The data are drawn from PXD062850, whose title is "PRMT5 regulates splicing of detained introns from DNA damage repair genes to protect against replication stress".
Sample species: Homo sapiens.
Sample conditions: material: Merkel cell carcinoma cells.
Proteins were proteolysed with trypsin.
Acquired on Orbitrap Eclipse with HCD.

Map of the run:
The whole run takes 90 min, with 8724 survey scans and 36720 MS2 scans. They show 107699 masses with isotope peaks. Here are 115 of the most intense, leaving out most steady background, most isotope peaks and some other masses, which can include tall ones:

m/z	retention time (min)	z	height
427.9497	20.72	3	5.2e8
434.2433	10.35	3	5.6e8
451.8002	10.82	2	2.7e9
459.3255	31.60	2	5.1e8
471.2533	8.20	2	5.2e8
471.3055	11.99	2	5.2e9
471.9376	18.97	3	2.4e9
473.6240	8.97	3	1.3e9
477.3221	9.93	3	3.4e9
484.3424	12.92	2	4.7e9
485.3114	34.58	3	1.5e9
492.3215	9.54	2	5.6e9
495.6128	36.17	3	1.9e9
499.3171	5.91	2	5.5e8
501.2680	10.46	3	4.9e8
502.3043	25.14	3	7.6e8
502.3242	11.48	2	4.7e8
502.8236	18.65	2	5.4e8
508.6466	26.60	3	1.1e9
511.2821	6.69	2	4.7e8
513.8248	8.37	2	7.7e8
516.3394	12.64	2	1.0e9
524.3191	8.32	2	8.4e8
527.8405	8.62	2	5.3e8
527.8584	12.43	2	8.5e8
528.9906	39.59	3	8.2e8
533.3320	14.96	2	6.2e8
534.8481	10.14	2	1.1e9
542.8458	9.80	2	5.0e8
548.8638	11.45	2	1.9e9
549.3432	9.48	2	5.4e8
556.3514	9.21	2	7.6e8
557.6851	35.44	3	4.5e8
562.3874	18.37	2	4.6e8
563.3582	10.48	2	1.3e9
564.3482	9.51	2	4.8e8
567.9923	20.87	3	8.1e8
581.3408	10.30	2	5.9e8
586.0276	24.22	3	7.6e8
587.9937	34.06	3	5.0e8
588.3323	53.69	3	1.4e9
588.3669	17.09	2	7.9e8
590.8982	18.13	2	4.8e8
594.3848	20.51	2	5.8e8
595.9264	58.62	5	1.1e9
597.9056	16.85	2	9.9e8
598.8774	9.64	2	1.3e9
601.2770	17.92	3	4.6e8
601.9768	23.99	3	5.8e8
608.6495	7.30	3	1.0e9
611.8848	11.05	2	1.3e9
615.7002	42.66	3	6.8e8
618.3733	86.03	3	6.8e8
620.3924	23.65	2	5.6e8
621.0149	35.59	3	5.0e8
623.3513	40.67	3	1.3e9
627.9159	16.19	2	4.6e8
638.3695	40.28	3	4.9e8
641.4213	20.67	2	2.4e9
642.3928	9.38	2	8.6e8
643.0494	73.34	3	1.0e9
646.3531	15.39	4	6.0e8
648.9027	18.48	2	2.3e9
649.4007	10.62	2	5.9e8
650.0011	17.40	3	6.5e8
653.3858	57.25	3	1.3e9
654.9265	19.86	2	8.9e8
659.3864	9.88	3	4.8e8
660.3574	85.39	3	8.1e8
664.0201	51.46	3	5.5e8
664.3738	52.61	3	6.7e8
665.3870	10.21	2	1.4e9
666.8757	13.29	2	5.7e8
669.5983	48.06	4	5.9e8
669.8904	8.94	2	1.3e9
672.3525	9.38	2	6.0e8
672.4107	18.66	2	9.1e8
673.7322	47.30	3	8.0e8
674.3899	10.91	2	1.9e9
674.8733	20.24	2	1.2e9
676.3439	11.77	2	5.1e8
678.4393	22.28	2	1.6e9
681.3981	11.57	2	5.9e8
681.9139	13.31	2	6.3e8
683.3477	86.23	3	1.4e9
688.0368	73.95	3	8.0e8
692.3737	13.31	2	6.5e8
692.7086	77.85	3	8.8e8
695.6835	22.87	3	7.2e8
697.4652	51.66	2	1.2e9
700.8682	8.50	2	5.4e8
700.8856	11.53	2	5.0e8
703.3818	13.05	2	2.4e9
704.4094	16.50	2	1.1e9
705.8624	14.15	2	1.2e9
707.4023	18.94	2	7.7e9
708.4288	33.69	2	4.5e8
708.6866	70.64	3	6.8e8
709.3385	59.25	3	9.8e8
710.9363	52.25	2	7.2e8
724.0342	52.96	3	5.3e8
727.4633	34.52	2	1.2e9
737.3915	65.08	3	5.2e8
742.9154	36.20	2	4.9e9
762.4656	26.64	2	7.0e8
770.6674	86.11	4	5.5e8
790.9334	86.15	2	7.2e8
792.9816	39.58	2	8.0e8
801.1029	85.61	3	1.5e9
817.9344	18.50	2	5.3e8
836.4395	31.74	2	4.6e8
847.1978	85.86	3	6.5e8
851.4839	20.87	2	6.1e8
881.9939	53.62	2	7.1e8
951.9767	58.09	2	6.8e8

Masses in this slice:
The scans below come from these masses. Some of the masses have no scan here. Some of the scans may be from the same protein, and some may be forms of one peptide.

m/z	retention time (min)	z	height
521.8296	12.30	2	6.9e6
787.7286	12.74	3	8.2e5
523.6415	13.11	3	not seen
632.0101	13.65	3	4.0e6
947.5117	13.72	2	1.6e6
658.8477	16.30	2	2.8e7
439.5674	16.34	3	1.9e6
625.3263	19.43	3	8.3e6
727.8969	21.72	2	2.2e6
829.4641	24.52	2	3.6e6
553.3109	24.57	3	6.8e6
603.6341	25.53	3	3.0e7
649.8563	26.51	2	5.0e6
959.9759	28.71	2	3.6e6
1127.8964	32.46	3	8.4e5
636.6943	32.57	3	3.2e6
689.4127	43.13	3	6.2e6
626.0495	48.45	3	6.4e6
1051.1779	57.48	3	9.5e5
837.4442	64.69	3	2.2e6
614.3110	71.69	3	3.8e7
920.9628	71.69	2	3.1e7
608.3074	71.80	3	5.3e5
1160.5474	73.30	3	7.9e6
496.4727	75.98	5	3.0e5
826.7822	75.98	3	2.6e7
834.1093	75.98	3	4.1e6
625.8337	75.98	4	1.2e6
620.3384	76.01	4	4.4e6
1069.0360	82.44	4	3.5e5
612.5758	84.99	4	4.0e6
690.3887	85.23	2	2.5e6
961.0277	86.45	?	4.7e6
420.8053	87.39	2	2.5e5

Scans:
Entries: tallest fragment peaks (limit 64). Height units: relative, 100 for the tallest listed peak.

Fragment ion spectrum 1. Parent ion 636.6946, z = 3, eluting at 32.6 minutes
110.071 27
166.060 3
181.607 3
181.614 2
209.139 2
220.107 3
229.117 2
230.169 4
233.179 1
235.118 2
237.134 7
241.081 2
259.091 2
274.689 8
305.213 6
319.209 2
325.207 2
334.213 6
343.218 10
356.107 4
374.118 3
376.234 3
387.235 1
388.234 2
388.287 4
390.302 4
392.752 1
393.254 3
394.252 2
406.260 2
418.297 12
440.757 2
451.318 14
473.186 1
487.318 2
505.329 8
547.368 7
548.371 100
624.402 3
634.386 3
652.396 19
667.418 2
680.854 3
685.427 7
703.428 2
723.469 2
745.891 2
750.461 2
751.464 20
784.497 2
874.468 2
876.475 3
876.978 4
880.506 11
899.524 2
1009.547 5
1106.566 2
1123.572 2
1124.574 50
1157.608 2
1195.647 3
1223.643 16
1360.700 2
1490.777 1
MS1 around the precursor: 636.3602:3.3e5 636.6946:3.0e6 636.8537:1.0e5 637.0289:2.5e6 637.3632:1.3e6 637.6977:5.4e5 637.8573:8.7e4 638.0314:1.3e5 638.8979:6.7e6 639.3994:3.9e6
Assignment: [TMTpro]-ISFVEEDVHPK[TMTpro], 99%
Peak labels: y2 (548.37); b7 (1124.57); imm H (110.07); b4 (751.46); b3 (652.40); b8 (1223.64); y1 (451.32); b1 (418.30); b5 (880.51); y3^2 (343.22); b2 (505.33); y2^2 (274.69); int. VH (237.13); y3 (685.43); whole tag (305.21); b6 (1009.55); a1 (390.30); int. EED-H2O (356.11); a8 (1195.65); b9^2 (680.85); b3-H2O (634.39); int. EED (374.12); a3 (624.40); a4 (723.47); int. EE-H2O (241.08); int. HP (235.12); int. VE (229.12); int. VH-CO (209.14); y4 (784.50); b7-H2O (1106.57); y7 (1157.61); b9 (1360.70); y3-H2O (667.42); y5 (899.52); int. EE (259.09); y10^2 (745.89); b2-H2O (487.32); int. VEED (473.19); y4^2 (392.75); y10 (1490.78)

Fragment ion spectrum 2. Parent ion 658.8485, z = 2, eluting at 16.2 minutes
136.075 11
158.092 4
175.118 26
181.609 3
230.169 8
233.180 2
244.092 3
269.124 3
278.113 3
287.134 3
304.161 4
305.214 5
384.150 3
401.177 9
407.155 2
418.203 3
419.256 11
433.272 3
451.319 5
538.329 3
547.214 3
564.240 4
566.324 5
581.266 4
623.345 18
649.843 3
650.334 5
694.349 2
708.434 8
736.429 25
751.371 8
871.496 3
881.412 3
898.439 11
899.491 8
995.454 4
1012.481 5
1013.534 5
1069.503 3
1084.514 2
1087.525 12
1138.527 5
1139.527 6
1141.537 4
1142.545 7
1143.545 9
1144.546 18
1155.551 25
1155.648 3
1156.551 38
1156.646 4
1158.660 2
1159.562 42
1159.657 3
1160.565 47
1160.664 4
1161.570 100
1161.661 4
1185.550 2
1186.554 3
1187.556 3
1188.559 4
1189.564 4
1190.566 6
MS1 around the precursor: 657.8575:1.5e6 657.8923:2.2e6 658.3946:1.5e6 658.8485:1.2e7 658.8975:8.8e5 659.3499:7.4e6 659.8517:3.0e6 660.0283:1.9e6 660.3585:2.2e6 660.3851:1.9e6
Assignment: [TMTpro]-NFGLYNER, 99%
Peak labels: y1 (175.12); b4 (736.43); b3 (623.35); y7 (898.44); imm Y (136.08); b1 (419.26); y3-NH3 (401.18); y6 (751.37); a4 (708.43); b5 (899.49); parent-NH3^2 (650.33); whole tag (305.21); b6 (1013.53); b2 (566.32); y4 (581.27); y2 (304.16); y4-NH3 (564.24); y1-NH3 (158.09); y3 (418.20); parent-H2O^2 (649.84); y7-NH3 (881.41); y2-NH3 (287.13); a2 (538.33); a5 (871.50); int. YNE (407.16); y5 (694.35)

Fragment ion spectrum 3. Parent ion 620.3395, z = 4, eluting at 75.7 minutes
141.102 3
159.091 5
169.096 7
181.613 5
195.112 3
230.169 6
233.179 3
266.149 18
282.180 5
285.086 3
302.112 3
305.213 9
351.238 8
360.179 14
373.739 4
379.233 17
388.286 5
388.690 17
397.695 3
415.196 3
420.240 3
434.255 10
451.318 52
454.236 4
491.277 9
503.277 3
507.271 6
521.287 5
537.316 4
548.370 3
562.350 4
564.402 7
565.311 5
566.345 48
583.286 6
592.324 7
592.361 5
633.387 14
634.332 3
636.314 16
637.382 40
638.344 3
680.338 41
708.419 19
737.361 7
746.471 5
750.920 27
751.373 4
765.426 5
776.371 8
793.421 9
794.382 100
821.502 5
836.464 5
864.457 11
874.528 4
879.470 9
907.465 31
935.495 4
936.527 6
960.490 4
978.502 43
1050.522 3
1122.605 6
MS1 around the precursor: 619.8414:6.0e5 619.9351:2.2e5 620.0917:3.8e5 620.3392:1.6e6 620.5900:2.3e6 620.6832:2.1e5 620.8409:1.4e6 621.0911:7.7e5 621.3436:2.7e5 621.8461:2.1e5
Assignment: [TMTpro]-ESDTGLAPPALWDLAADK[TMTpro], 99%
Peak labels: b5 (794.38); y1 (451.32); y2 (566.35); b7 (978.50); int. PPALWD (680.34); y3 (637.38); b6 (907.47); y11^2 (750.92); y4 (708.42); int. APP (266.15); int. LAPP (379.23); b3 (636.31); b1 (434.26); a6 (879.47); whole tag (305.21); b5-H2O (776.37); b4 (737.36); int. AP (169.10); y7 (1122.61); int. PALWD (583.29); y6 (936.53); y5 (821.50); b2 (521.29); int. PPALW (565.31); imm W (159.09); int. LAP (282.18); b7-H2O (960.49); int. LWD (415.20); int. WD (302.11); int. PP (195.11); int. AP-CO (141.10); b2-H2O (503.28)

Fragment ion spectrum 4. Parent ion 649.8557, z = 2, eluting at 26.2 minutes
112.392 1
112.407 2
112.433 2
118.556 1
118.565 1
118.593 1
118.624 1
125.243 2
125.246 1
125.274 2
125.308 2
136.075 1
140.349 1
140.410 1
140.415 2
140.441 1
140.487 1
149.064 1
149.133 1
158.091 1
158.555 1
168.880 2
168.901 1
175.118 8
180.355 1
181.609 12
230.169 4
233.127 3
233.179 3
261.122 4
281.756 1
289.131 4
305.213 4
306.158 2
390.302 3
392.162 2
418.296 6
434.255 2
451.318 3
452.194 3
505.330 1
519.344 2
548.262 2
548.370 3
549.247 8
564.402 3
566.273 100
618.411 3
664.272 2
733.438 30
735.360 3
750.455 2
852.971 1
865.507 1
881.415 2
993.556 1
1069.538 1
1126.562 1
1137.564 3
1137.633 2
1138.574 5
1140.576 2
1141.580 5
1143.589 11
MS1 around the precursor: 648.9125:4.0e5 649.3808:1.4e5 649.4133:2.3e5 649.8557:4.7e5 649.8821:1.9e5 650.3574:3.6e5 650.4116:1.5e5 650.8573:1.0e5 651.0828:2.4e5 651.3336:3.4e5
Assignment: [TMTpro]-LTVDPYMR, 99%
Peak labels: y4 (566.27); b4 (733.44); y1 (175.12); y4-NH3 (549.25); b1 (418.30); int. PY (261.12); y2-NH3 (289.13); whole tag (305.21); int. PY-CO (233.13); y3-NH3 (452.19); a1 (390.30); b3 (618.41); b2 (519.34); y4-H2O (548.26); y5-NH3 (664.27); int. PYM (392.16); y2 (306.16); y7 (881.42); y1-NH3 (158.09); b6 (993.56); imm Y (136.08)

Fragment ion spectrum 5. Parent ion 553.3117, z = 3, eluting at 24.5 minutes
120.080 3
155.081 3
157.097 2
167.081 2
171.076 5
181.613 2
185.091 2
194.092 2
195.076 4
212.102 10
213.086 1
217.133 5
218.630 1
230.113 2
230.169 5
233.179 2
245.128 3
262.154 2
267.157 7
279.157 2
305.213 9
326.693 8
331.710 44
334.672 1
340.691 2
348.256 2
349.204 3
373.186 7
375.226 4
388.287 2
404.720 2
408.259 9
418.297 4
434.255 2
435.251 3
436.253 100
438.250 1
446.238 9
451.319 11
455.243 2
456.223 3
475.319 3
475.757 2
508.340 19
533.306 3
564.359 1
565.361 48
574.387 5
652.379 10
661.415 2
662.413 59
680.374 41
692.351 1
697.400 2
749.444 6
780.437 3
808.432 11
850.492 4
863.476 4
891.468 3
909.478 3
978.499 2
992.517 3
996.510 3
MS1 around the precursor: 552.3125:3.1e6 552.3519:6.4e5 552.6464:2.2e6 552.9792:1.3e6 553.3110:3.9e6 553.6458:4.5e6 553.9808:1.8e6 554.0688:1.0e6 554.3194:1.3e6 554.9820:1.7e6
Assignment: [TMTpro]-MPFQTSPGGK[TMTpro], 99%
Peak labels: b1 (436.25); y4 (662.41); y3 (565.36); y4^2 (331.71); b3 (680.37); y2 (508.34); b4 (808.43); y1 (451.32); a3 (652.38); int. PGG (212.10); a1 (408.26); whole tag (305.21); int. PFQ (373.19); y5 (749.44); int. PF-CO (217.13); y5^2 (375.23); y6 (850.49); int. PG (155.08); int. PF (245.13); b2 (533.31); b6 (996.51); imm F (120.08); b5-H2O (891.47); a4 (780.44); b5 (909.48); b6-H2O (978.50); int. SP-CO (157.10); int. SP-H2O (167.08); int. SP (185.09); int. QT (230.11)

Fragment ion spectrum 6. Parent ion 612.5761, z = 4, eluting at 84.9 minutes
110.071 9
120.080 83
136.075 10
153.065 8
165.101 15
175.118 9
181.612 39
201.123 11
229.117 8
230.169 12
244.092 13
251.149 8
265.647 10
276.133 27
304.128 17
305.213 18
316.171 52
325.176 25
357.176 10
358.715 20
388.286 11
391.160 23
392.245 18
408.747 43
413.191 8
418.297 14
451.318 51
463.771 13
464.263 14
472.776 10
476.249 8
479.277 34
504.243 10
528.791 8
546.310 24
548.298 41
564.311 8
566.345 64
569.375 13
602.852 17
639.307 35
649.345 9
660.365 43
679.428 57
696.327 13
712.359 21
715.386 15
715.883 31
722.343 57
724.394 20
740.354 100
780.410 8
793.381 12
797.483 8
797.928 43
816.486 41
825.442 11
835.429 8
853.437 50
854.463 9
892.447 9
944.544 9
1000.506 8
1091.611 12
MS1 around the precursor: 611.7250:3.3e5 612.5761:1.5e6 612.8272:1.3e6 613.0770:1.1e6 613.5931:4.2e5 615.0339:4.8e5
Assignment: [TMTpro]-SSC[Carbamidomethyl]TLFQDIFQHLDK[TMTpro], 99%
Peak labels: b4 (740.35); imm F (120.08); y2 (566.35); y3 (679.43); b4-H2O (722.34); y1 (451.32); b5 (853.44); y8^2 (660.37); y4^2 (408.75); y10^2 (797.93); y4 (816.49); b3 (639.31); b2 (479.28); y9-NH3^2 (715.88); int. FQ (276.13); y6^2 (546.31); int. FQD (391.16); a4 (712.36); y9^2 (724.39); whole tag (305.21); b1 (392.25); y7^2 (602.85); y9-H2O^2 (715.39); y5-NH3^2 (464.26); int. QD (244.09); y5-H2O^2 (463.77); y6 (1091.61); a5 (825.44); int. DI-CO (201.12); int. LFQD (504.24); int. QDI (357.18); y5^2 (472.78); imm H (110.07); y5 (944.54); y11^2 (854.46); b6 (1000.51); b5-H2O (835.43); int. FQH (413.19); int. DI (229.12); int. HL (251.15)

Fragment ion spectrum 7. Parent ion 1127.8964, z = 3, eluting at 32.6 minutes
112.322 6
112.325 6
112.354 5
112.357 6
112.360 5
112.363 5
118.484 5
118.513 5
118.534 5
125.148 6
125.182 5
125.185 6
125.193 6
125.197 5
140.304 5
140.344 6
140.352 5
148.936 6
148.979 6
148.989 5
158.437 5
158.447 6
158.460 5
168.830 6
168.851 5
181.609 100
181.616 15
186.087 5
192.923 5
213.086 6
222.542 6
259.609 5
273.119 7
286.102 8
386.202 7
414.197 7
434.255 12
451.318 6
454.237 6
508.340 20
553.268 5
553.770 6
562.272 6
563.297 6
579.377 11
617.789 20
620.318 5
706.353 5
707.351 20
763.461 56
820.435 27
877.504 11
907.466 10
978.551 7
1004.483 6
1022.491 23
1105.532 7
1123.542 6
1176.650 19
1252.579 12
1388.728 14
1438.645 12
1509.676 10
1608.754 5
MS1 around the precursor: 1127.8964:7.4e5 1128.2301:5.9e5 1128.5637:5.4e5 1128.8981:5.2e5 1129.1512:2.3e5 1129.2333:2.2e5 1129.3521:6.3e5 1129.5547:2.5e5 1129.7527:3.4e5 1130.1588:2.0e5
Assignment: [TMTpro]-EEGSLSDTEADAVSGQLPDPTTNPSAGK[TMTpro], 99%
Peak labels: y5 (763.46); b5 (820.44); b7 (1022.49); y2 (508.34); b4 (707.35); y9 (1176.65); y11 (1388.73); b9 (1252.58); b11 (1438.65); b1 (434.26); y3 (579.38); y6 (877.50); b6 (907.47); b12 (1509.68); int. SGQ (273.12); int. PTTN (414.20); y7 (978.55); int. SGQL (386.20); b8-H2O (1105.53); int. PD (213.09); y1 (451.32); b8 (1123.54); b2 (563.30); b7-H2O (1004.48); b3 (620.32); b13 (1608.75); int. GQ (186.09)

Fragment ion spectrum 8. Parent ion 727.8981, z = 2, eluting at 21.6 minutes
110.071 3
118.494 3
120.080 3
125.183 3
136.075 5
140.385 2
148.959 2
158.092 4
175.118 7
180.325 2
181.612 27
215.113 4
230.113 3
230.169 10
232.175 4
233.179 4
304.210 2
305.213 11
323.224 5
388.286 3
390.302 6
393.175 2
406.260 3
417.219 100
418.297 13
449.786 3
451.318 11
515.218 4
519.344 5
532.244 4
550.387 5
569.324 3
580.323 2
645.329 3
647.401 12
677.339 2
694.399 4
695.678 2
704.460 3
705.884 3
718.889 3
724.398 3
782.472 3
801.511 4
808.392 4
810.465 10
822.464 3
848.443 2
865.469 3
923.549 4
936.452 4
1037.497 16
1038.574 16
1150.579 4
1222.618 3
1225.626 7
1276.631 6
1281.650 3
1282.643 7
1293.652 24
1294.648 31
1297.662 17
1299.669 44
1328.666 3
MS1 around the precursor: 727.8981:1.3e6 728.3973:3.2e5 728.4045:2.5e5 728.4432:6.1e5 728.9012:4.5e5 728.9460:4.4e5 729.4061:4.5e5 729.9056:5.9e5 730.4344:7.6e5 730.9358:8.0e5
Assignment: [TMTpro]-LTQYIDGQGR, 99%
Peak labels: y4 (417.22); y9 (1037.50); b6 (1038.57); b1 (418.30); b3 (647.40); whole tag (305.21); b4 (810.47); y1 (175.12); a1 (390.30); b2 (519.34); imm Y (136.08); y5 (532.24); b5 (923.55); y2-NH3 (215.11); y8 (936.45); y1-NH3 (158.09); y5-NH3 (515.22); y7 (808.39); a4 (782.47); int. TQ (230.11); parent-H2O^2 (718.89); y6 (645.33); int. TQY (393.18)

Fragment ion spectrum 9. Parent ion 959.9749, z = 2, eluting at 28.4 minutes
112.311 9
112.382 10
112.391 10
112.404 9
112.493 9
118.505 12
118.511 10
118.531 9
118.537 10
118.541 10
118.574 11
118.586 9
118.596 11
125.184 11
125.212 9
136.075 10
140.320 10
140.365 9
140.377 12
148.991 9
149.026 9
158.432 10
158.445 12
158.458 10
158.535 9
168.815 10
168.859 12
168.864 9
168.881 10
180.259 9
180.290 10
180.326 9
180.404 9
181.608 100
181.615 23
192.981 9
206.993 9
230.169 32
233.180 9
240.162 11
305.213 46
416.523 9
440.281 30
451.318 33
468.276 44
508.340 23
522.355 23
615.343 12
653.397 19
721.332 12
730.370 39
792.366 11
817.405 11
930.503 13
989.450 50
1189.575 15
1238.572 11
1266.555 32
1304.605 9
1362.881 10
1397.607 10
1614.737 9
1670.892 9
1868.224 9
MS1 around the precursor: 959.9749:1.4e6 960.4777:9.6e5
Assignment: [TMTpro]-YFDSGDYNMAK[TMTpro], 99%
Peak labels: b6 (989.45); whole tag (305.21); b1 (468.28); b3 (730.37); y1 (451.32); b8 (1266.56); a1 (440.28); y2 (522.36); y3 (653.40); y8 (1189.58); y5 (930.50); b2 (615.34); b4 (817.41); b9 (1397.61); imm Y (136.08); y9 (1304.61)

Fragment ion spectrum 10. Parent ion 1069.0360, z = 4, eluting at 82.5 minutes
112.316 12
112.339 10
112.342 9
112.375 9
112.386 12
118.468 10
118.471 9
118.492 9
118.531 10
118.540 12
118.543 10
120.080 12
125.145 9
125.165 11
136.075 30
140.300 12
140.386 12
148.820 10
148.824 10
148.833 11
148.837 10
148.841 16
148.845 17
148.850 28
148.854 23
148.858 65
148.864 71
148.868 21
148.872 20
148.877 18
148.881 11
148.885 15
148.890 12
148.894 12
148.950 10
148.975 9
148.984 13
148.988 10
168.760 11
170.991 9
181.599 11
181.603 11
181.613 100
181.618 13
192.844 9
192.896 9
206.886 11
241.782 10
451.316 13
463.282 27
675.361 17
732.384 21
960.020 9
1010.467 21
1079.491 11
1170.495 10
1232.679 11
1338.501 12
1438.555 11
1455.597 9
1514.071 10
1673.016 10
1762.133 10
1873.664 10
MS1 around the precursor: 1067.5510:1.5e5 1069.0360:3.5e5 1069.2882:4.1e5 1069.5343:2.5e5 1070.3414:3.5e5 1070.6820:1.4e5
Assignment: [TMTpro]-ASPDGYDC[Carbamidomethyl]YFDNVGGEFSNTVIGQMK[TMTpro]K[TMTpro]FGR with an M+1 precursor, 60%
Peak labels: imm Y (136.08); b2 (463.28); b7 (1010.47); b5 (732.38); b4 (675.36); imm F (120.08); y17^2 (1232.68); y9 (1673.02); b8 (1170.50)

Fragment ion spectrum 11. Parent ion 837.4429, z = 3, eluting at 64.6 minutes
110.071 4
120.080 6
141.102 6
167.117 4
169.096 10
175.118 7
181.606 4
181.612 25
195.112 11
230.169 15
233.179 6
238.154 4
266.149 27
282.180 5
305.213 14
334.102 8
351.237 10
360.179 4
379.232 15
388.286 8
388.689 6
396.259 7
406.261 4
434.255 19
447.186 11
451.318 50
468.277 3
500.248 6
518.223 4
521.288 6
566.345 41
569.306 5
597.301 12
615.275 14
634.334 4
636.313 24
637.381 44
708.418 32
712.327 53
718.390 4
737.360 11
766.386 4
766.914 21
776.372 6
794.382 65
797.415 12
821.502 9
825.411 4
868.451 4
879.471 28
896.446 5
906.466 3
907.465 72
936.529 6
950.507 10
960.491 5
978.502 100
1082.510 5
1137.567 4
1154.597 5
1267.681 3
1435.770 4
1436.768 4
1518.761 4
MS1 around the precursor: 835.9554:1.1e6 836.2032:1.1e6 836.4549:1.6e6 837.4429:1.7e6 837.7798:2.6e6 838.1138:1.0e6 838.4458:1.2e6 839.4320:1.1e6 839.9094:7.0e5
Compared with scan 3, this peptide measures about 31.98 Da heavier. The peaks in common include that scan's b6, b7, y1, y2, y3, y4, y5 and y6. Shifted by that mass, divided by the ion's charge: that scan's y7 to 1154.60, y11^2 to 766.91.
Assignment: [TMTpro]-ESDTGLAPPALW[Dioxidation]DLAADK[TMTpro], 90%
Peak labels: b7 (978.50); b6 (907.47); b5 (794.38); int. PPALW[Dioxidation]D (712.33); y1 (451.32); y3 (637.38); y2 (566.35); y4 (708.42); a6 (879.47); int. APP (266.15); b3 (636.31); y11^2 (766.91); b1 (434.26); int. LAPP (379.23); whole tag (305.21); int. PALW[Dioxidation]D (615.28); int. PPALW[Dioxidation] (597.30); int. PP (195.11); b4 (737.36); int. LW[Dioxidation]D (447.19); int. AP (169.10); a7 (950.51); y5 (821.50); int. W[Dioxidation]D (334.10); int. PALW[Dioxidation] (500.25); y6 (936.53); b5-H2O (776.37); int. AP-CO (141.10); b2 (521.29); b7-H2O (960.49); y7 (1154.60); int. LAP (282.18); y10 (1435.77); y10 M+1 (1436.77); y10^2 (718.39); y7-NH3 (1137.57); a1 (406.26); a5 (766.39); int. PP-CO (167.12); int. ALW[Dioxidation]D (518.22); y8 (1267.68)

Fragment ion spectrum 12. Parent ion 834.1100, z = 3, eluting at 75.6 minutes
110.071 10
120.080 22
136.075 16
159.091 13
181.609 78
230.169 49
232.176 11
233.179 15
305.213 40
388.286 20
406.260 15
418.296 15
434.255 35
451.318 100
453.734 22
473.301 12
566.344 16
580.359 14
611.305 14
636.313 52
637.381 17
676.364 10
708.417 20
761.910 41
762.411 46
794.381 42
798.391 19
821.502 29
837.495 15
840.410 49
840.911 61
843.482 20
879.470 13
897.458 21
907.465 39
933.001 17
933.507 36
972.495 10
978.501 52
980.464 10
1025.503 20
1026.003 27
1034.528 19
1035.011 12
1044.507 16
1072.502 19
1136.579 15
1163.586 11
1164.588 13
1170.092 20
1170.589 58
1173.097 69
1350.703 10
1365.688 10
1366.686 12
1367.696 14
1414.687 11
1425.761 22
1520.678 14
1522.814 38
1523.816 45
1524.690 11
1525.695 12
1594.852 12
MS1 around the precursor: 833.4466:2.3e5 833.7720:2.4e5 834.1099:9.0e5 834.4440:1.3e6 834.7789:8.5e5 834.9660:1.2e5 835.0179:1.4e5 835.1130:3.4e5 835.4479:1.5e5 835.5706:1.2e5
Relative to scan 3, this peptide measures about 21.98 Da heavier. The peaks in common include that scan's b5, b6, b7, y1, y2, y3, y4 and y5. Moved by the same mass, divided by the ion's charge: that scan's y11^2 to 761.91.
Assignment: [TMTpro]-ESDTGLAPPALWDLAADK[TMTpro] + a sodium ion in place of a proton (+21.982 Da) (site open), 90%
Peak labels: y1 (451.32); b3 (636.31); b7 (978.50); y11^2 M+1 (762.41); y11 M+1 (1523.82); b5 (794.38); y11^2 (761.91); whole tag (305.21); b6 (907.47); y11 (1522.81); y15^2 M+1 (933.51); b1 (434.26); y5 (821.50); y10 (1425.76); y4 (708.42); y15^2 (933.00); y3 (637.38); y2 (566.34); a1 (406.26); a6 (879.47); imm W (159.09)

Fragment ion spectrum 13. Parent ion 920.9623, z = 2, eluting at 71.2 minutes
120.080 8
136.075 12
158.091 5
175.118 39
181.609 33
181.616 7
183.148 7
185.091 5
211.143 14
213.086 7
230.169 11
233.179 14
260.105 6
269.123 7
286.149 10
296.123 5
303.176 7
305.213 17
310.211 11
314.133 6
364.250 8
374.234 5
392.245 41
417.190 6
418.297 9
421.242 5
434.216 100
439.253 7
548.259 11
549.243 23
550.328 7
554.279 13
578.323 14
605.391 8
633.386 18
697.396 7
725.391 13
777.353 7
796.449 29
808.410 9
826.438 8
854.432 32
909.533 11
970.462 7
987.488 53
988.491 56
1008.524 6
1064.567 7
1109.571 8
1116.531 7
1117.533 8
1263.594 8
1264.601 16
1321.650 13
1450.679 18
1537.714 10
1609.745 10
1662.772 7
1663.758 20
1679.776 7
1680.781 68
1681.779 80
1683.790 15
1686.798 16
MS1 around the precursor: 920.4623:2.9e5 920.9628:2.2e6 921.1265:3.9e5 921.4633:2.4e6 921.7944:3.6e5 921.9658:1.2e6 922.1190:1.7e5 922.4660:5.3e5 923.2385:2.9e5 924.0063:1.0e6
Assignment: [TMTpro]-SWFEPLVEDMQR, 99%
Peak labels: y3 (434.22); y8 M+1 (988.49); y8 (987.49); b1 (392.25); y1 (175.12); b4 (854.43); y4 (549.24); whole tag (305.21); b2 (578.32); int. PLVED (554.28); b3 (725.39); int. PLV (310.21); y2-NH3 (286.15); y10 (1263.59); a1 (364.25); y9 M+1 (1117.53); imm F (120.08); a4 (826.44); a2 (550.33); a3 (697.40); y2 (303.18); y6 (777.35); y9 (1116.53); b6 (1064.57); y8-NH3 (970.46); int. EPLV (439.25); y3-NH3 (417.19); y1-NH3 (158.09)

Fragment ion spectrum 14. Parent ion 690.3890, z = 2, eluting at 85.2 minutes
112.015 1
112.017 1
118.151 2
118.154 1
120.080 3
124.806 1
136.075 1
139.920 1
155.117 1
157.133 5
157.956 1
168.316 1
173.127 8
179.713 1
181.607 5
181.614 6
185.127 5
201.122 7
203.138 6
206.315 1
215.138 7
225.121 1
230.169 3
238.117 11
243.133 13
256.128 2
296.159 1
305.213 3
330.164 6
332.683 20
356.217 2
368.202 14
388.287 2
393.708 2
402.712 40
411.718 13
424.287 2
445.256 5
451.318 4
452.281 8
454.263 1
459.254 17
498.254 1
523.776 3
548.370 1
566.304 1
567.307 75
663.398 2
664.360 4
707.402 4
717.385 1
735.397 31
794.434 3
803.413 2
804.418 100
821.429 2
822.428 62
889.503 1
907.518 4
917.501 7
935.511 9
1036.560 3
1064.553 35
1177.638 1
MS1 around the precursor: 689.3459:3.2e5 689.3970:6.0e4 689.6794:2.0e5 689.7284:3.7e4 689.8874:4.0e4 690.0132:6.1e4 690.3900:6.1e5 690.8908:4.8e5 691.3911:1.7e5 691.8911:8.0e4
Assignment: [TMTpro]-FDPASIELAL, 99%
Peak labels: b5-H2O (804.42); b2 (567.31); b5 (822.43); b7 (1064.55); b4 (735.40); int. IE (243.13); int. PAS-H2O (238.12); b6 (935.51); int. SI-CO (173.13); b1 (452.28); int. IE-CO (215.14); b6-H2O (917.50); int. SI (201.12); y2 (203.14); int. SIE (330.16); y2-H2O (185.13); a6 (907.52); b3 (664.36); a4 (707.40); imm F (120.08); whole tag (305.21); a7 (1036.56); a5 (794.43); a1 (424.29); int. PAS (256.13); int. IEL (356.22); b4-H2O (717.39); int. PASIE (498.25); int. IE-H2O (225.12); b8 (1177.64)

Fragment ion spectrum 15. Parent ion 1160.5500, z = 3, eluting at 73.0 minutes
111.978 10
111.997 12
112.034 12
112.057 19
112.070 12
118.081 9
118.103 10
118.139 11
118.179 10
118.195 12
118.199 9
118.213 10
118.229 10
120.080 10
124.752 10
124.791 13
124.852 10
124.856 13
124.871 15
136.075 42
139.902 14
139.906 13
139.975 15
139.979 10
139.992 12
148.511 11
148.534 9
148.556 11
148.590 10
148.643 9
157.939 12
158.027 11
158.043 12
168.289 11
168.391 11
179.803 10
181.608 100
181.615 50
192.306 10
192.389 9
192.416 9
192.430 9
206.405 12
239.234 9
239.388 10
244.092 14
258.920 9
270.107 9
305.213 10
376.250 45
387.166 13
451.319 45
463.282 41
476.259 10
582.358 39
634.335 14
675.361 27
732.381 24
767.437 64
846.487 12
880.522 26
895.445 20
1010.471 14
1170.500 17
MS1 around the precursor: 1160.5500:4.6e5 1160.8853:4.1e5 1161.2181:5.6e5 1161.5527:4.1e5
Assignment: [TMTpro]-ASPDGYDC[Carbamidomethyl]YFDNVGGEFSNTVIGQMK[TMTpro], 90%
Peak labels: y4 (767.44); y1 (451.32); b1 (376.25); imm Y (136.08); b2 (463.28); y2 (582.36); b4 (675.36); y5 (880.52); b5 (732.38); b6 (895.45); b8 (1170.50); int. GGE (244.09); b7 (1010.47); whole tag (305.21); imm F (120.08); int. PDG (270.11)

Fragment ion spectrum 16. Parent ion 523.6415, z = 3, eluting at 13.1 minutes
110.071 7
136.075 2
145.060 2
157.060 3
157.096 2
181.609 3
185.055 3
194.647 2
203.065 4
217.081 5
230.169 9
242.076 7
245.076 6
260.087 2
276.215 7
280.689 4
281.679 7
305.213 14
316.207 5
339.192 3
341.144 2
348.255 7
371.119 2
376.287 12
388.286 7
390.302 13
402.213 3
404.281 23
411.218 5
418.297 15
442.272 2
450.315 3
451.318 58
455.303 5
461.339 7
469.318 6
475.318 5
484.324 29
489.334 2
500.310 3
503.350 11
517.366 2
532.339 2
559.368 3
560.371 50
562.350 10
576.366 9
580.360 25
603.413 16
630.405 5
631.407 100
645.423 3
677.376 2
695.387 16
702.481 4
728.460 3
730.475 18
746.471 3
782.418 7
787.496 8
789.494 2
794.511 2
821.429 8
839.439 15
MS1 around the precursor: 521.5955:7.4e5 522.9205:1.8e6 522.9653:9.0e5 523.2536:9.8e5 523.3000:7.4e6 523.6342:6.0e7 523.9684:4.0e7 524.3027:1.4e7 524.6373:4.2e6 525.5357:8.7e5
Assignment: [TMTpro]-VVGAVGSDEK[TMTpro], 99%
Peak labels: b4 (631.41); y1 (451.32); b3 (560.37); y2 (580.36); b1 (404.28); b5 (730.48); a4 (603.41); y3 (695.39); y5 (839.44); whole tag (305.21); a1 (376.29); b2 (503.35); y2-H2O (562.35); y5-H2O (821.43); b6 (787.50); int. GSD-H2O (242.08); y2-H2O^2 (281.68); y4 (782.42); int. DE (245.08); y5-H2O^2 (411.22); int. DE-CO (217.08); int. SD (203.07); a5 (702.48); int. SD-H2O (185.06); y3-H2O^2 (339.19); y3-H2O (677.38); int. VG (157.10); int. GSD (260.09); int. GS (145.06)

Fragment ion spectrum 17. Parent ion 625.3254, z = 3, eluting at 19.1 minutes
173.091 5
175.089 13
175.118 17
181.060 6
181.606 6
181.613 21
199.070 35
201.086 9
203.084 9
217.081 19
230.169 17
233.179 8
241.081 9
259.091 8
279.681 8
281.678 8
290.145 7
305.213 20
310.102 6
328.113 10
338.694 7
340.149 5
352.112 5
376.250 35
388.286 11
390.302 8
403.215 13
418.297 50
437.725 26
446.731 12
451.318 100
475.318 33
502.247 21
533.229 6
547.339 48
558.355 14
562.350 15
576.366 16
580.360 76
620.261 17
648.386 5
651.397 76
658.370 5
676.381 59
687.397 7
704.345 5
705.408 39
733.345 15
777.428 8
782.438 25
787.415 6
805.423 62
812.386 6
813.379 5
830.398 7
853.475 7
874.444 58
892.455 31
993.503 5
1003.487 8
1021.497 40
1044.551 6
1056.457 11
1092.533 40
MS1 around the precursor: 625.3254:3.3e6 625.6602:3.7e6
Assignment: [TMTpro]-IEEESEAMAEK[TMTpro], 99%
Peak labels: y1 (451.32); y2 (580.36); y3 (651.40); b4 (805.42); b3 (676.38); b5-H2O (874.44); b1 (418.30); b2 (547.34); b7 (1092.53); b6 (1021.50); int. ES-H2O (199.07); b5 (892.46); y4 (782.44); whole tag (305.21); int. ES (217.08); y2-H2O (562.35); int. AM-CO (175.09); int. EE-H2O (241.08); int. EA (201.09); int. AM (203.08); b6-H2O (1003.49); a1 (390.30); int. EE (259.09); y2-H2O^2 (281.68); a4 (777.43); y5 (853.48); b4-H2O (787.42); a6 (993.50); int. EA-CO (173.09); a3 (648.39); b3-H2O (658.37)

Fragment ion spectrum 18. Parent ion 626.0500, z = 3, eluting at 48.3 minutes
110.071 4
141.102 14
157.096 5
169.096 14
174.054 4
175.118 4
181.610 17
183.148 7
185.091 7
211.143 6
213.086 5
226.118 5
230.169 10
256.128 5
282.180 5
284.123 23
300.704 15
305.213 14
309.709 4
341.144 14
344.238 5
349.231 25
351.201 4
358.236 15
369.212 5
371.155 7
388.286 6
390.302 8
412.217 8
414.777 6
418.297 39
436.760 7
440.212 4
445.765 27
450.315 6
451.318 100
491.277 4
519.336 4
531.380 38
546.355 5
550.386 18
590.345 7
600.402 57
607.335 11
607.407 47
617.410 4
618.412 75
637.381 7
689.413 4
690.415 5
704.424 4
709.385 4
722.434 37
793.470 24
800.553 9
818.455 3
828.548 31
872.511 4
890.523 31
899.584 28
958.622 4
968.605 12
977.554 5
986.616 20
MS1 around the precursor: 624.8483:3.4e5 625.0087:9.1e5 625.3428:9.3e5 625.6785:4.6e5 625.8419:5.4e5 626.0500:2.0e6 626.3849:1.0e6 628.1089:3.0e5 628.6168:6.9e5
Assignment: [TMTpro]-LISPLASPADGVK[TMTpro], 99%
Peak labels: y1 (451.32); b3 (618.41); b3-H2O (600.40); y3 (607.41); b1 (418.30); b2 (531.38); y4 (722.43); b5 (828.55); y6 (890.52); b6 (899.58); y6^2 (445.77); y5 (793.47); int. PAD (284.12); b7 (986.62); y2 (550.39); int. PADG (341.14); whole tag (305.21); int. PA-CO (141.10); int. PA (169.10); b7-H2O (968.61); a5 (800.55); a1 (390.30); int. SP (185.09); int. PL-CO (183.15); int. SPAD (371.16); y6-H2O^2 (436.76); int. PL (211.14); int. PLA (282.18); int. SPLA (369.21); int. GV (157.10); y7 (977.55); int. ASP (256.13); y6-H2O (872.51); int. PADGV (440.21); y4-H2O (704.42); a7 (958.62)

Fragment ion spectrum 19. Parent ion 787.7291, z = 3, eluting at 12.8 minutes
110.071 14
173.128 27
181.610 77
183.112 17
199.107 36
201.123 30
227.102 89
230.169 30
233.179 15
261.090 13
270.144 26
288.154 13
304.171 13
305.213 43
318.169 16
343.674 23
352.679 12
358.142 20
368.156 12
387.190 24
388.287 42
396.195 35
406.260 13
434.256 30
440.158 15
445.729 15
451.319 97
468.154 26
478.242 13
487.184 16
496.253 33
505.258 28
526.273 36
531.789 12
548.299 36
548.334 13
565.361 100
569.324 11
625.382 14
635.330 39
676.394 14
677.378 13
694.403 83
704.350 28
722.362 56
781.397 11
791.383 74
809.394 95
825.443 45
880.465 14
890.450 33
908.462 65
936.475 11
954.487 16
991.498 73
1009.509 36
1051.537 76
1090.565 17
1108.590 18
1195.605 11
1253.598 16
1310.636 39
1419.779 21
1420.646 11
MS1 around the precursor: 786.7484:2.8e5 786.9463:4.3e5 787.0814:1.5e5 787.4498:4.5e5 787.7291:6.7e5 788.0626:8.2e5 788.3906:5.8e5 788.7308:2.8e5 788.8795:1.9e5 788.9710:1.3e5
Assignment: [TMTpro]-ENSSSVTVSDPEMENK[TMTpro], 99%
Peak labels: y2 (565.36); y1 (451.32); b5 (809.39); int. PE (227.10); y3 (694.40); y6 (1051.54); b5-H2O (791.38); b7-H2O (991.50); b6 (908.46); b4 (722.36); y4 (825.44); whole tag (305.21); b3 (635.33); b10 (1310.64); int. PE-CO (199.11); y6^2 (526.27); b7 (1009.51); b2 (548.30); b6-H2O (890.45); b1 (434.26); int. VT (201.12); b4-H2O (704.35); int. VT-CO (173.13); int. SVT-H2O (270.14); int. PEM (358.14); int. VT-H2O (183.11); b8-H2O (1090.57); y8 (1253.60); int. PEME (487.18); y5 (954.49); a6 (880.47); y3-H2O (676.39); a1 (406.26); y3-NH3 (677.38); int. EM (261.09); y2-NH3 (548.33); int. SVT (288.15); b9 (1195.61); y5-H2O (936.48); a5 (781.40)

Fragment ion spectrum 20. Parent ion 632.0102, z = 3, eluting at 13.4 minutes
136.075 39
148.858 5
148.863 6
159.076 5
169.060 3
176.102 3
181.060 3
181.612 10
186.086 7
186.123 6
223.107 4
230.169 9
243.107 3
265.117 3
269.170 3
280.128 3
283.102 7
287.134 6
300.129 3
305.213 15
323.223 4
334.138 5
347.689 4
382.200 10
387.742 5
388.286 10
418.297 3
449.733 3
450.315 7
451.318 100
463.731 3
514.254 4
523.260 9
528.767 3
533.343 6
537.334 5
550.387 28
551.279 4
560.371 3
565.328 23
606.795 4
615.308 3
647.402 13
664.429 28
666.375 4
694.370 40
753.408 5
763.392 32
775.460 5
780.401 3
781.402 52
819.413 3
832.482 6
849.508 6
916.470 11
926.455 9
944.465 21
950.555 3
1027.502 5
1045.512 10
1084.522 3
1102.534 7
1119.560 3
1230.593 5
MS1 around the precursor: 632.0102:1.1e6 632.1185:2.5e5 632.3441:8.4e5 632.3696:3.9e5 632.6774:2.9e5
Assignment: [TMTpro]-PYESYTGQNVK[TMTpro], 99%
Peak labels: y1 (451.32); b4 (781.40); b3 (694.37); imm Y (136.08); b4-H2O (763.39); y3 (664.43); y2 (550.39); b2 (565.33); b5 (944.47); whole tag (305.21); y3-NH3 (647.40); a5 (916.47); b6 (1045.51); b5-H2O (926.46); int. GQ (186.09); b7 (1102.53); y5 (849.51); y5-NH3 (832.48); int. TGQ (287.13); int. TG (159.08); b8 (1230.59); a4 (753.41); y4-NH3 (775.46); a2 (537.33); b6-H2O (1027.50); a3 (666.38); int. QN (243.11); int. GQN (300.13); int. YT (265.12); y6 (950.56); b7-H2O (1084.52)

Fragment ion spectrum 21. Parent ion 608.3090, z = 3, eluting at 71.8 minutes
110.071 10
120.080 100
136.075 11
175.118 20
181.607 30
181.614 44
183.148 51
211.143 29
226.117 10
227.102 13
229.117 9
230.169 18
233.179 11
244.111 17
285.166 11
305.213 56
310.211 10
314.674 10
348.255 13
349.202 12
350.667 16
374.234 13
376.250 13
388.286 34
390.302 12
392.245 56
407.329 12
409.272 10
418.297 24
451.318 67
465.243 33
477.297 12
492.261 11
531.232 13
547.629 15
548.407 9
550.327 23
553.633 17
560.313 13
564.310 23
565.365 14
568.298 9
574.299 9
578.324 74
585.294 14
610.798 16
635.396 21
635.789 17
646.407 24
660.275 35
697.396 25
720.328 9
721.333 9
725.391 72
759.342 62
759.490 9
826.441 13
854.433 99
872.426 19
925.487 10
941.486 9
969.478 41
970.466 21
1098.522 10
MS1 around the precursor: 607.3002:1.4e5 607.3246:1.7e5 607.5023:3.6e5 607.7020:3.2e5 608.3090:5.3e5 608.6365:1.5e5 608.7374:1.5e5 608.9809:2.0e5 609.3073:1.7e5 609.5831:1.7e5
Against scan 13, this peptide measures about 18.00 Da lighter. Shared peaks include scan 13's b1, b2, b3, b4 and y1. Moved by the same mass: that scan's y4 to 531.23, y6 to 759.34, y8 to 969.48, y9 to 1098.52.
Assignment: [TMTpro]-SWFEPLVED[Dehydrated]MQR, 75%
Peak labels: imm F (120.08); b4 (854.43); b2 (578.32); b3 (725.39); y6 (759.34); whole tag (305.21); b1 (392.25); int. PL-CO (183.15); y8 (969.48); y5 (660.28); int. PL (211.14); a3 (697.40); a2 (550.33); y1 (175.12); y7 (872.43); y4 (531.23); int. EP (227.10); b2-H2O (560.31); a4 (826.44); y2-H2O (285.17); y9 (1098.52); int. PLV (310.21); int. VE (229.12)

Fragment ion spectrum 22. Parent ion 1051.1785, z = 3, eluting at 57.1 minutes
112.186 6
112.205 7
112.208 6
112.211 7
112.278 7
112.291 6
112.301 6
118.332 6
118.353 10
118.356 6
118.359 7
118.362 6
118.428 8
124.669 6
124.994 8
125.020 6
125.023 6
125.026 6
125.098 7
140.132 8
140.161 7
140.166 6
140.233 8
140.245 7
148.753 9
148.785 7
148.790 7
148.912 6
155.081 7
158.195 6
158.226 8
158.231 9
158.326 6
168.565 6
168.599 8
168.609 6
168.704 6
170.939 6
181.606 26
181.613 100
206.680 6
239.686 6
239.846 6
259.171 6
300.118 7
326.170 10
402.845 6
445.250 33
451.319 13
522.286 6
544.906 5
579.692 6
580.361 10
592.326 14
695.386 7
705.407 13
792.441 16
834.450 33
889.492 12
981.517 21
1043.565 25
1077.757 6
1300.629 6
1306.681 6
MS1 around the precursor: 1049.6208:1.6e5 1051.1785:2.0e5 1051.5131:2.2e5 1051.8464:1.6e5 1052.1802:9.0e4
Assignment: [TMTpro]-SAELEFPLDEPDSMGADPGPPDEK[TMTpro], 90%
Peak labels: b5 (834.45); y5^2 (445.25); y7 (1043.57); b6 (981.52); y4 (792.44); b3 (592.33); b4 (705.41); y1 (451.32); y5 (889.49); int. PLD (326.17); y2 (580.36); int. PDS (300.12); y3 (695.39); y7^2 (522.29); b9 (1306.68)

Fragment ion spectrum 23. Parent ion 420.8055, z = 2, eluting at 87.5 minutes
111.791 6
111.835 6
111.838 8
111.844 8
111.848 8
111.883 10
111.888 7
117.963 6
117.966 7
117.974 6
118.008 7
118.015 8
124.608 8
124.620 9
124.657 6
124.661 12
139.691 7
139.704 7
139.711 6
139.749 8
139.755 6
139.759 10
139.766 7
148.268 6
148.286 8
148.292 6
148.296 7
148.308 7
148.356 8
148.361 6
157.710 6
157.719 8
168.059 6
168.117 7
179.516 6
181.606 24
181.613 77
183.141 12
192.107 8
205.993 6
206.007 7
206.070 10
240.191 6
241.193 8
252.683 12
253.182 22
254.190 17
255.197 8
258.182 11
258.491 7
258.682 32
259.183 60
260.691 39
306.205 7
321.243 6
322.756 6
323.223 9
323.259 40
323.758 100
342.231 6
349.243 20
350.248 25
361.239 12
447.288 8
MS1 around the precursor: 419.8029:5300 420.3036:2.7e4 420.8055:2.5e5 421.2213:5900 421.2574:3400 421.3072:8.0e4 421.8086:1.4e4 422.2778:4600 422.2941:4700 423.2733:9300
Assignment: no peptide assigned

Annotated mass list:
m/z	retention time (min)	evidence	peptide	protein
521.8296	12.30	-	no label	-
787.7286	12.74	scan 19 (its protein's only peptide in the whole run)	[TMTpro]-ENSSSVTVSDPEMENK[TMTpro]	UMAD1 (rests on one peptide)
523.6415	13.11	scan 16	[TMTpro]-VVGAVGSDEK[TMTpro]	PTGR1
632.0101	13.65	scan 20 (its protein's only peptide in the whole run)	[TMTpro]-PYESYTGQNVK[TMTpro]	VPS26B (rests on one peptide)
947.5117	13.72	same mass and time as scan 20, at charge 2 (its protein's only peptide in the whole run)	[TMTpro]-PYESYTGQNVK[TMTpro]	VPS26B (rests on one peptide)
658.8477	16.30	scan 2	[TMTpro]-NFGLYNER	GOT1
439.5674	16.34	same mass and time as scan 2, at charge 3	[TMTpro]-NFGLYNER	GOT1
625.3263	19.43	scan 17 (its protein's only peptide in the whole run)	[TMTpro]-IEEESEAMAEK[TMTpro]	VPS37C (rests on one peptide)
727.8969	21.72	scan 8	[TMTpro]-LTQYIDGQGR	CAMK2B (or a close relative)
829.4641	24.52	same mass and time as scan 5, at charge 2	[TMTpro]-MPFQTSPGGK[TMTpro]	MECP2
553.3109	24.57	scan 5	[TMTpro]-MPFQTSPGGK[TMTpro]	MECP2
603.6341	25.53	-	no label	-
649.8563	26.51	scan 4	[TMTpro]-LTVDPYMR	PTGR1
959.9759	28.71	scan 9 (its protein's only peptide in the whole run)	[TMTpro]-YFDSGDYNMAK[TMTpro]	ENSA (or a close relative) (rests on one peptide)
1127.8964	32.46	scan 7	[TMTpro]-EEGSLSDTEADAVSGQLPDPTTNPSAGK[TMTpro]	LRRC47
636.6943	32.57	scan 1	[TMTpro]-ISFVEEDVHPK[TMTpro]	AHCTF1
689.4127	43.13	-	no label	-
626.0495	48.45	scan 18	[TMTpro]-LISPLASPADGVK[TMTpro]	AHCTF1
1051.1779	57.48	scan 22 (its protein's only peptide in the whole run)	[TMTpro]-SAELEFPLDEPDSMGADPGPPDEK[TMTpro]	DGCR8 (rests on one peptide)
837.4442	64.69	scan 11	[TMTpro]-ESDTGLAPPALW[Dioxidation]DLAADK[TMTpro]	PSMC2
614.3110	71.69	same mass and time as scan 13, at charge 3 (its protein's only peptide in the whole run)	[TMTpro]-SWFEPLVEDMQR	APOE (rests on one peptide)
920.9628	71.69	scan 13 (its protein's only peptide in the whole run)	[TMTpro]-SWFEPLVEDMQR	APOE (rests on one peptide)
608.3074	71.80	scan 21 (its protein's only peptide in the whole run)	[TMTpro]-SWFEPLVED[Dehydrated]MQR (uncertain)	APOE, if the peptide is right (rests on one peptide)
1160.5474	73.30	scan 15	[TMTpro]-ASPDGYDC[Carbamidomethyl]YFDNVGGEFSNTVIGQMK[TMTpro]	PTGR1
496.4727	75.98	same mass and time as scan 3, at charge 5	[TMTpro]-ESDTGLAPPALWDLAADK[TMTpro]	PSMC2
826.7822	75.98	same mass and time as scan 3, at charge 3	[TMTpro]-ESDTGLAPPALWDLAADK[TMTpro]	PSMC2
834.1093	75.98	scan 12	[TMTpro]-ESDTGLAPPALWDLAADK[TMTpro], carrying a sodium ion in place of a proton (+21.982 Da) at an undetermined site	PSMC2
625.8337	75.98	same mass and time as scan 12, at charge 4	[TMTpro]-ESDTGLAPPALWDLAADK[TMTpro] + a sodium ion in place of a proton (+21.982 Da) (site open)	PSMC2
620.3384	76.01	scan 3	[TMTpro]-ESDTGLAPPALWDLAADK[TMTpro]	PSMC2
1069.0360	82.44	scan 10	[TMTpro]-ASPDGYDC[Carbamidomethyl]YFDNVGGEFSNTVIGQMK[TMTpro]K[TMTpro]FGR with an M+1 precursor (uncertain)	PTGR1, if the peptide is right
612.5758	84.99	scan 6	[TMTpro]-SSC[Carbamidomethyl]TLFQDIFQHLDK[TMTpro]	MINPP1
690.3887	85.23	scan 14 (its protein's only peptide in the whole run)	[TMTpro]-FDPASIELAL	FUBP1 (rests on one peptide)
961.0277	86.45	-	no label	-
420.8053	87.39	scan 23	no label	-

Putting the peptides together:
- Scans 1 and 18: 2 peptides of Protein ELYS (AHCTF1, Q8WYP5). These scans cover residues 1231-1241 and 2220-2232 of its 2266 residues.
- Scans 4, 15 and 16: 3 peptides of Prostaglandin reductase 1 (PTGR1, Q14914). These scans cover residues 44-51, 169-178 and 206-231 of its 329 residues. Scan 10 may belong here too.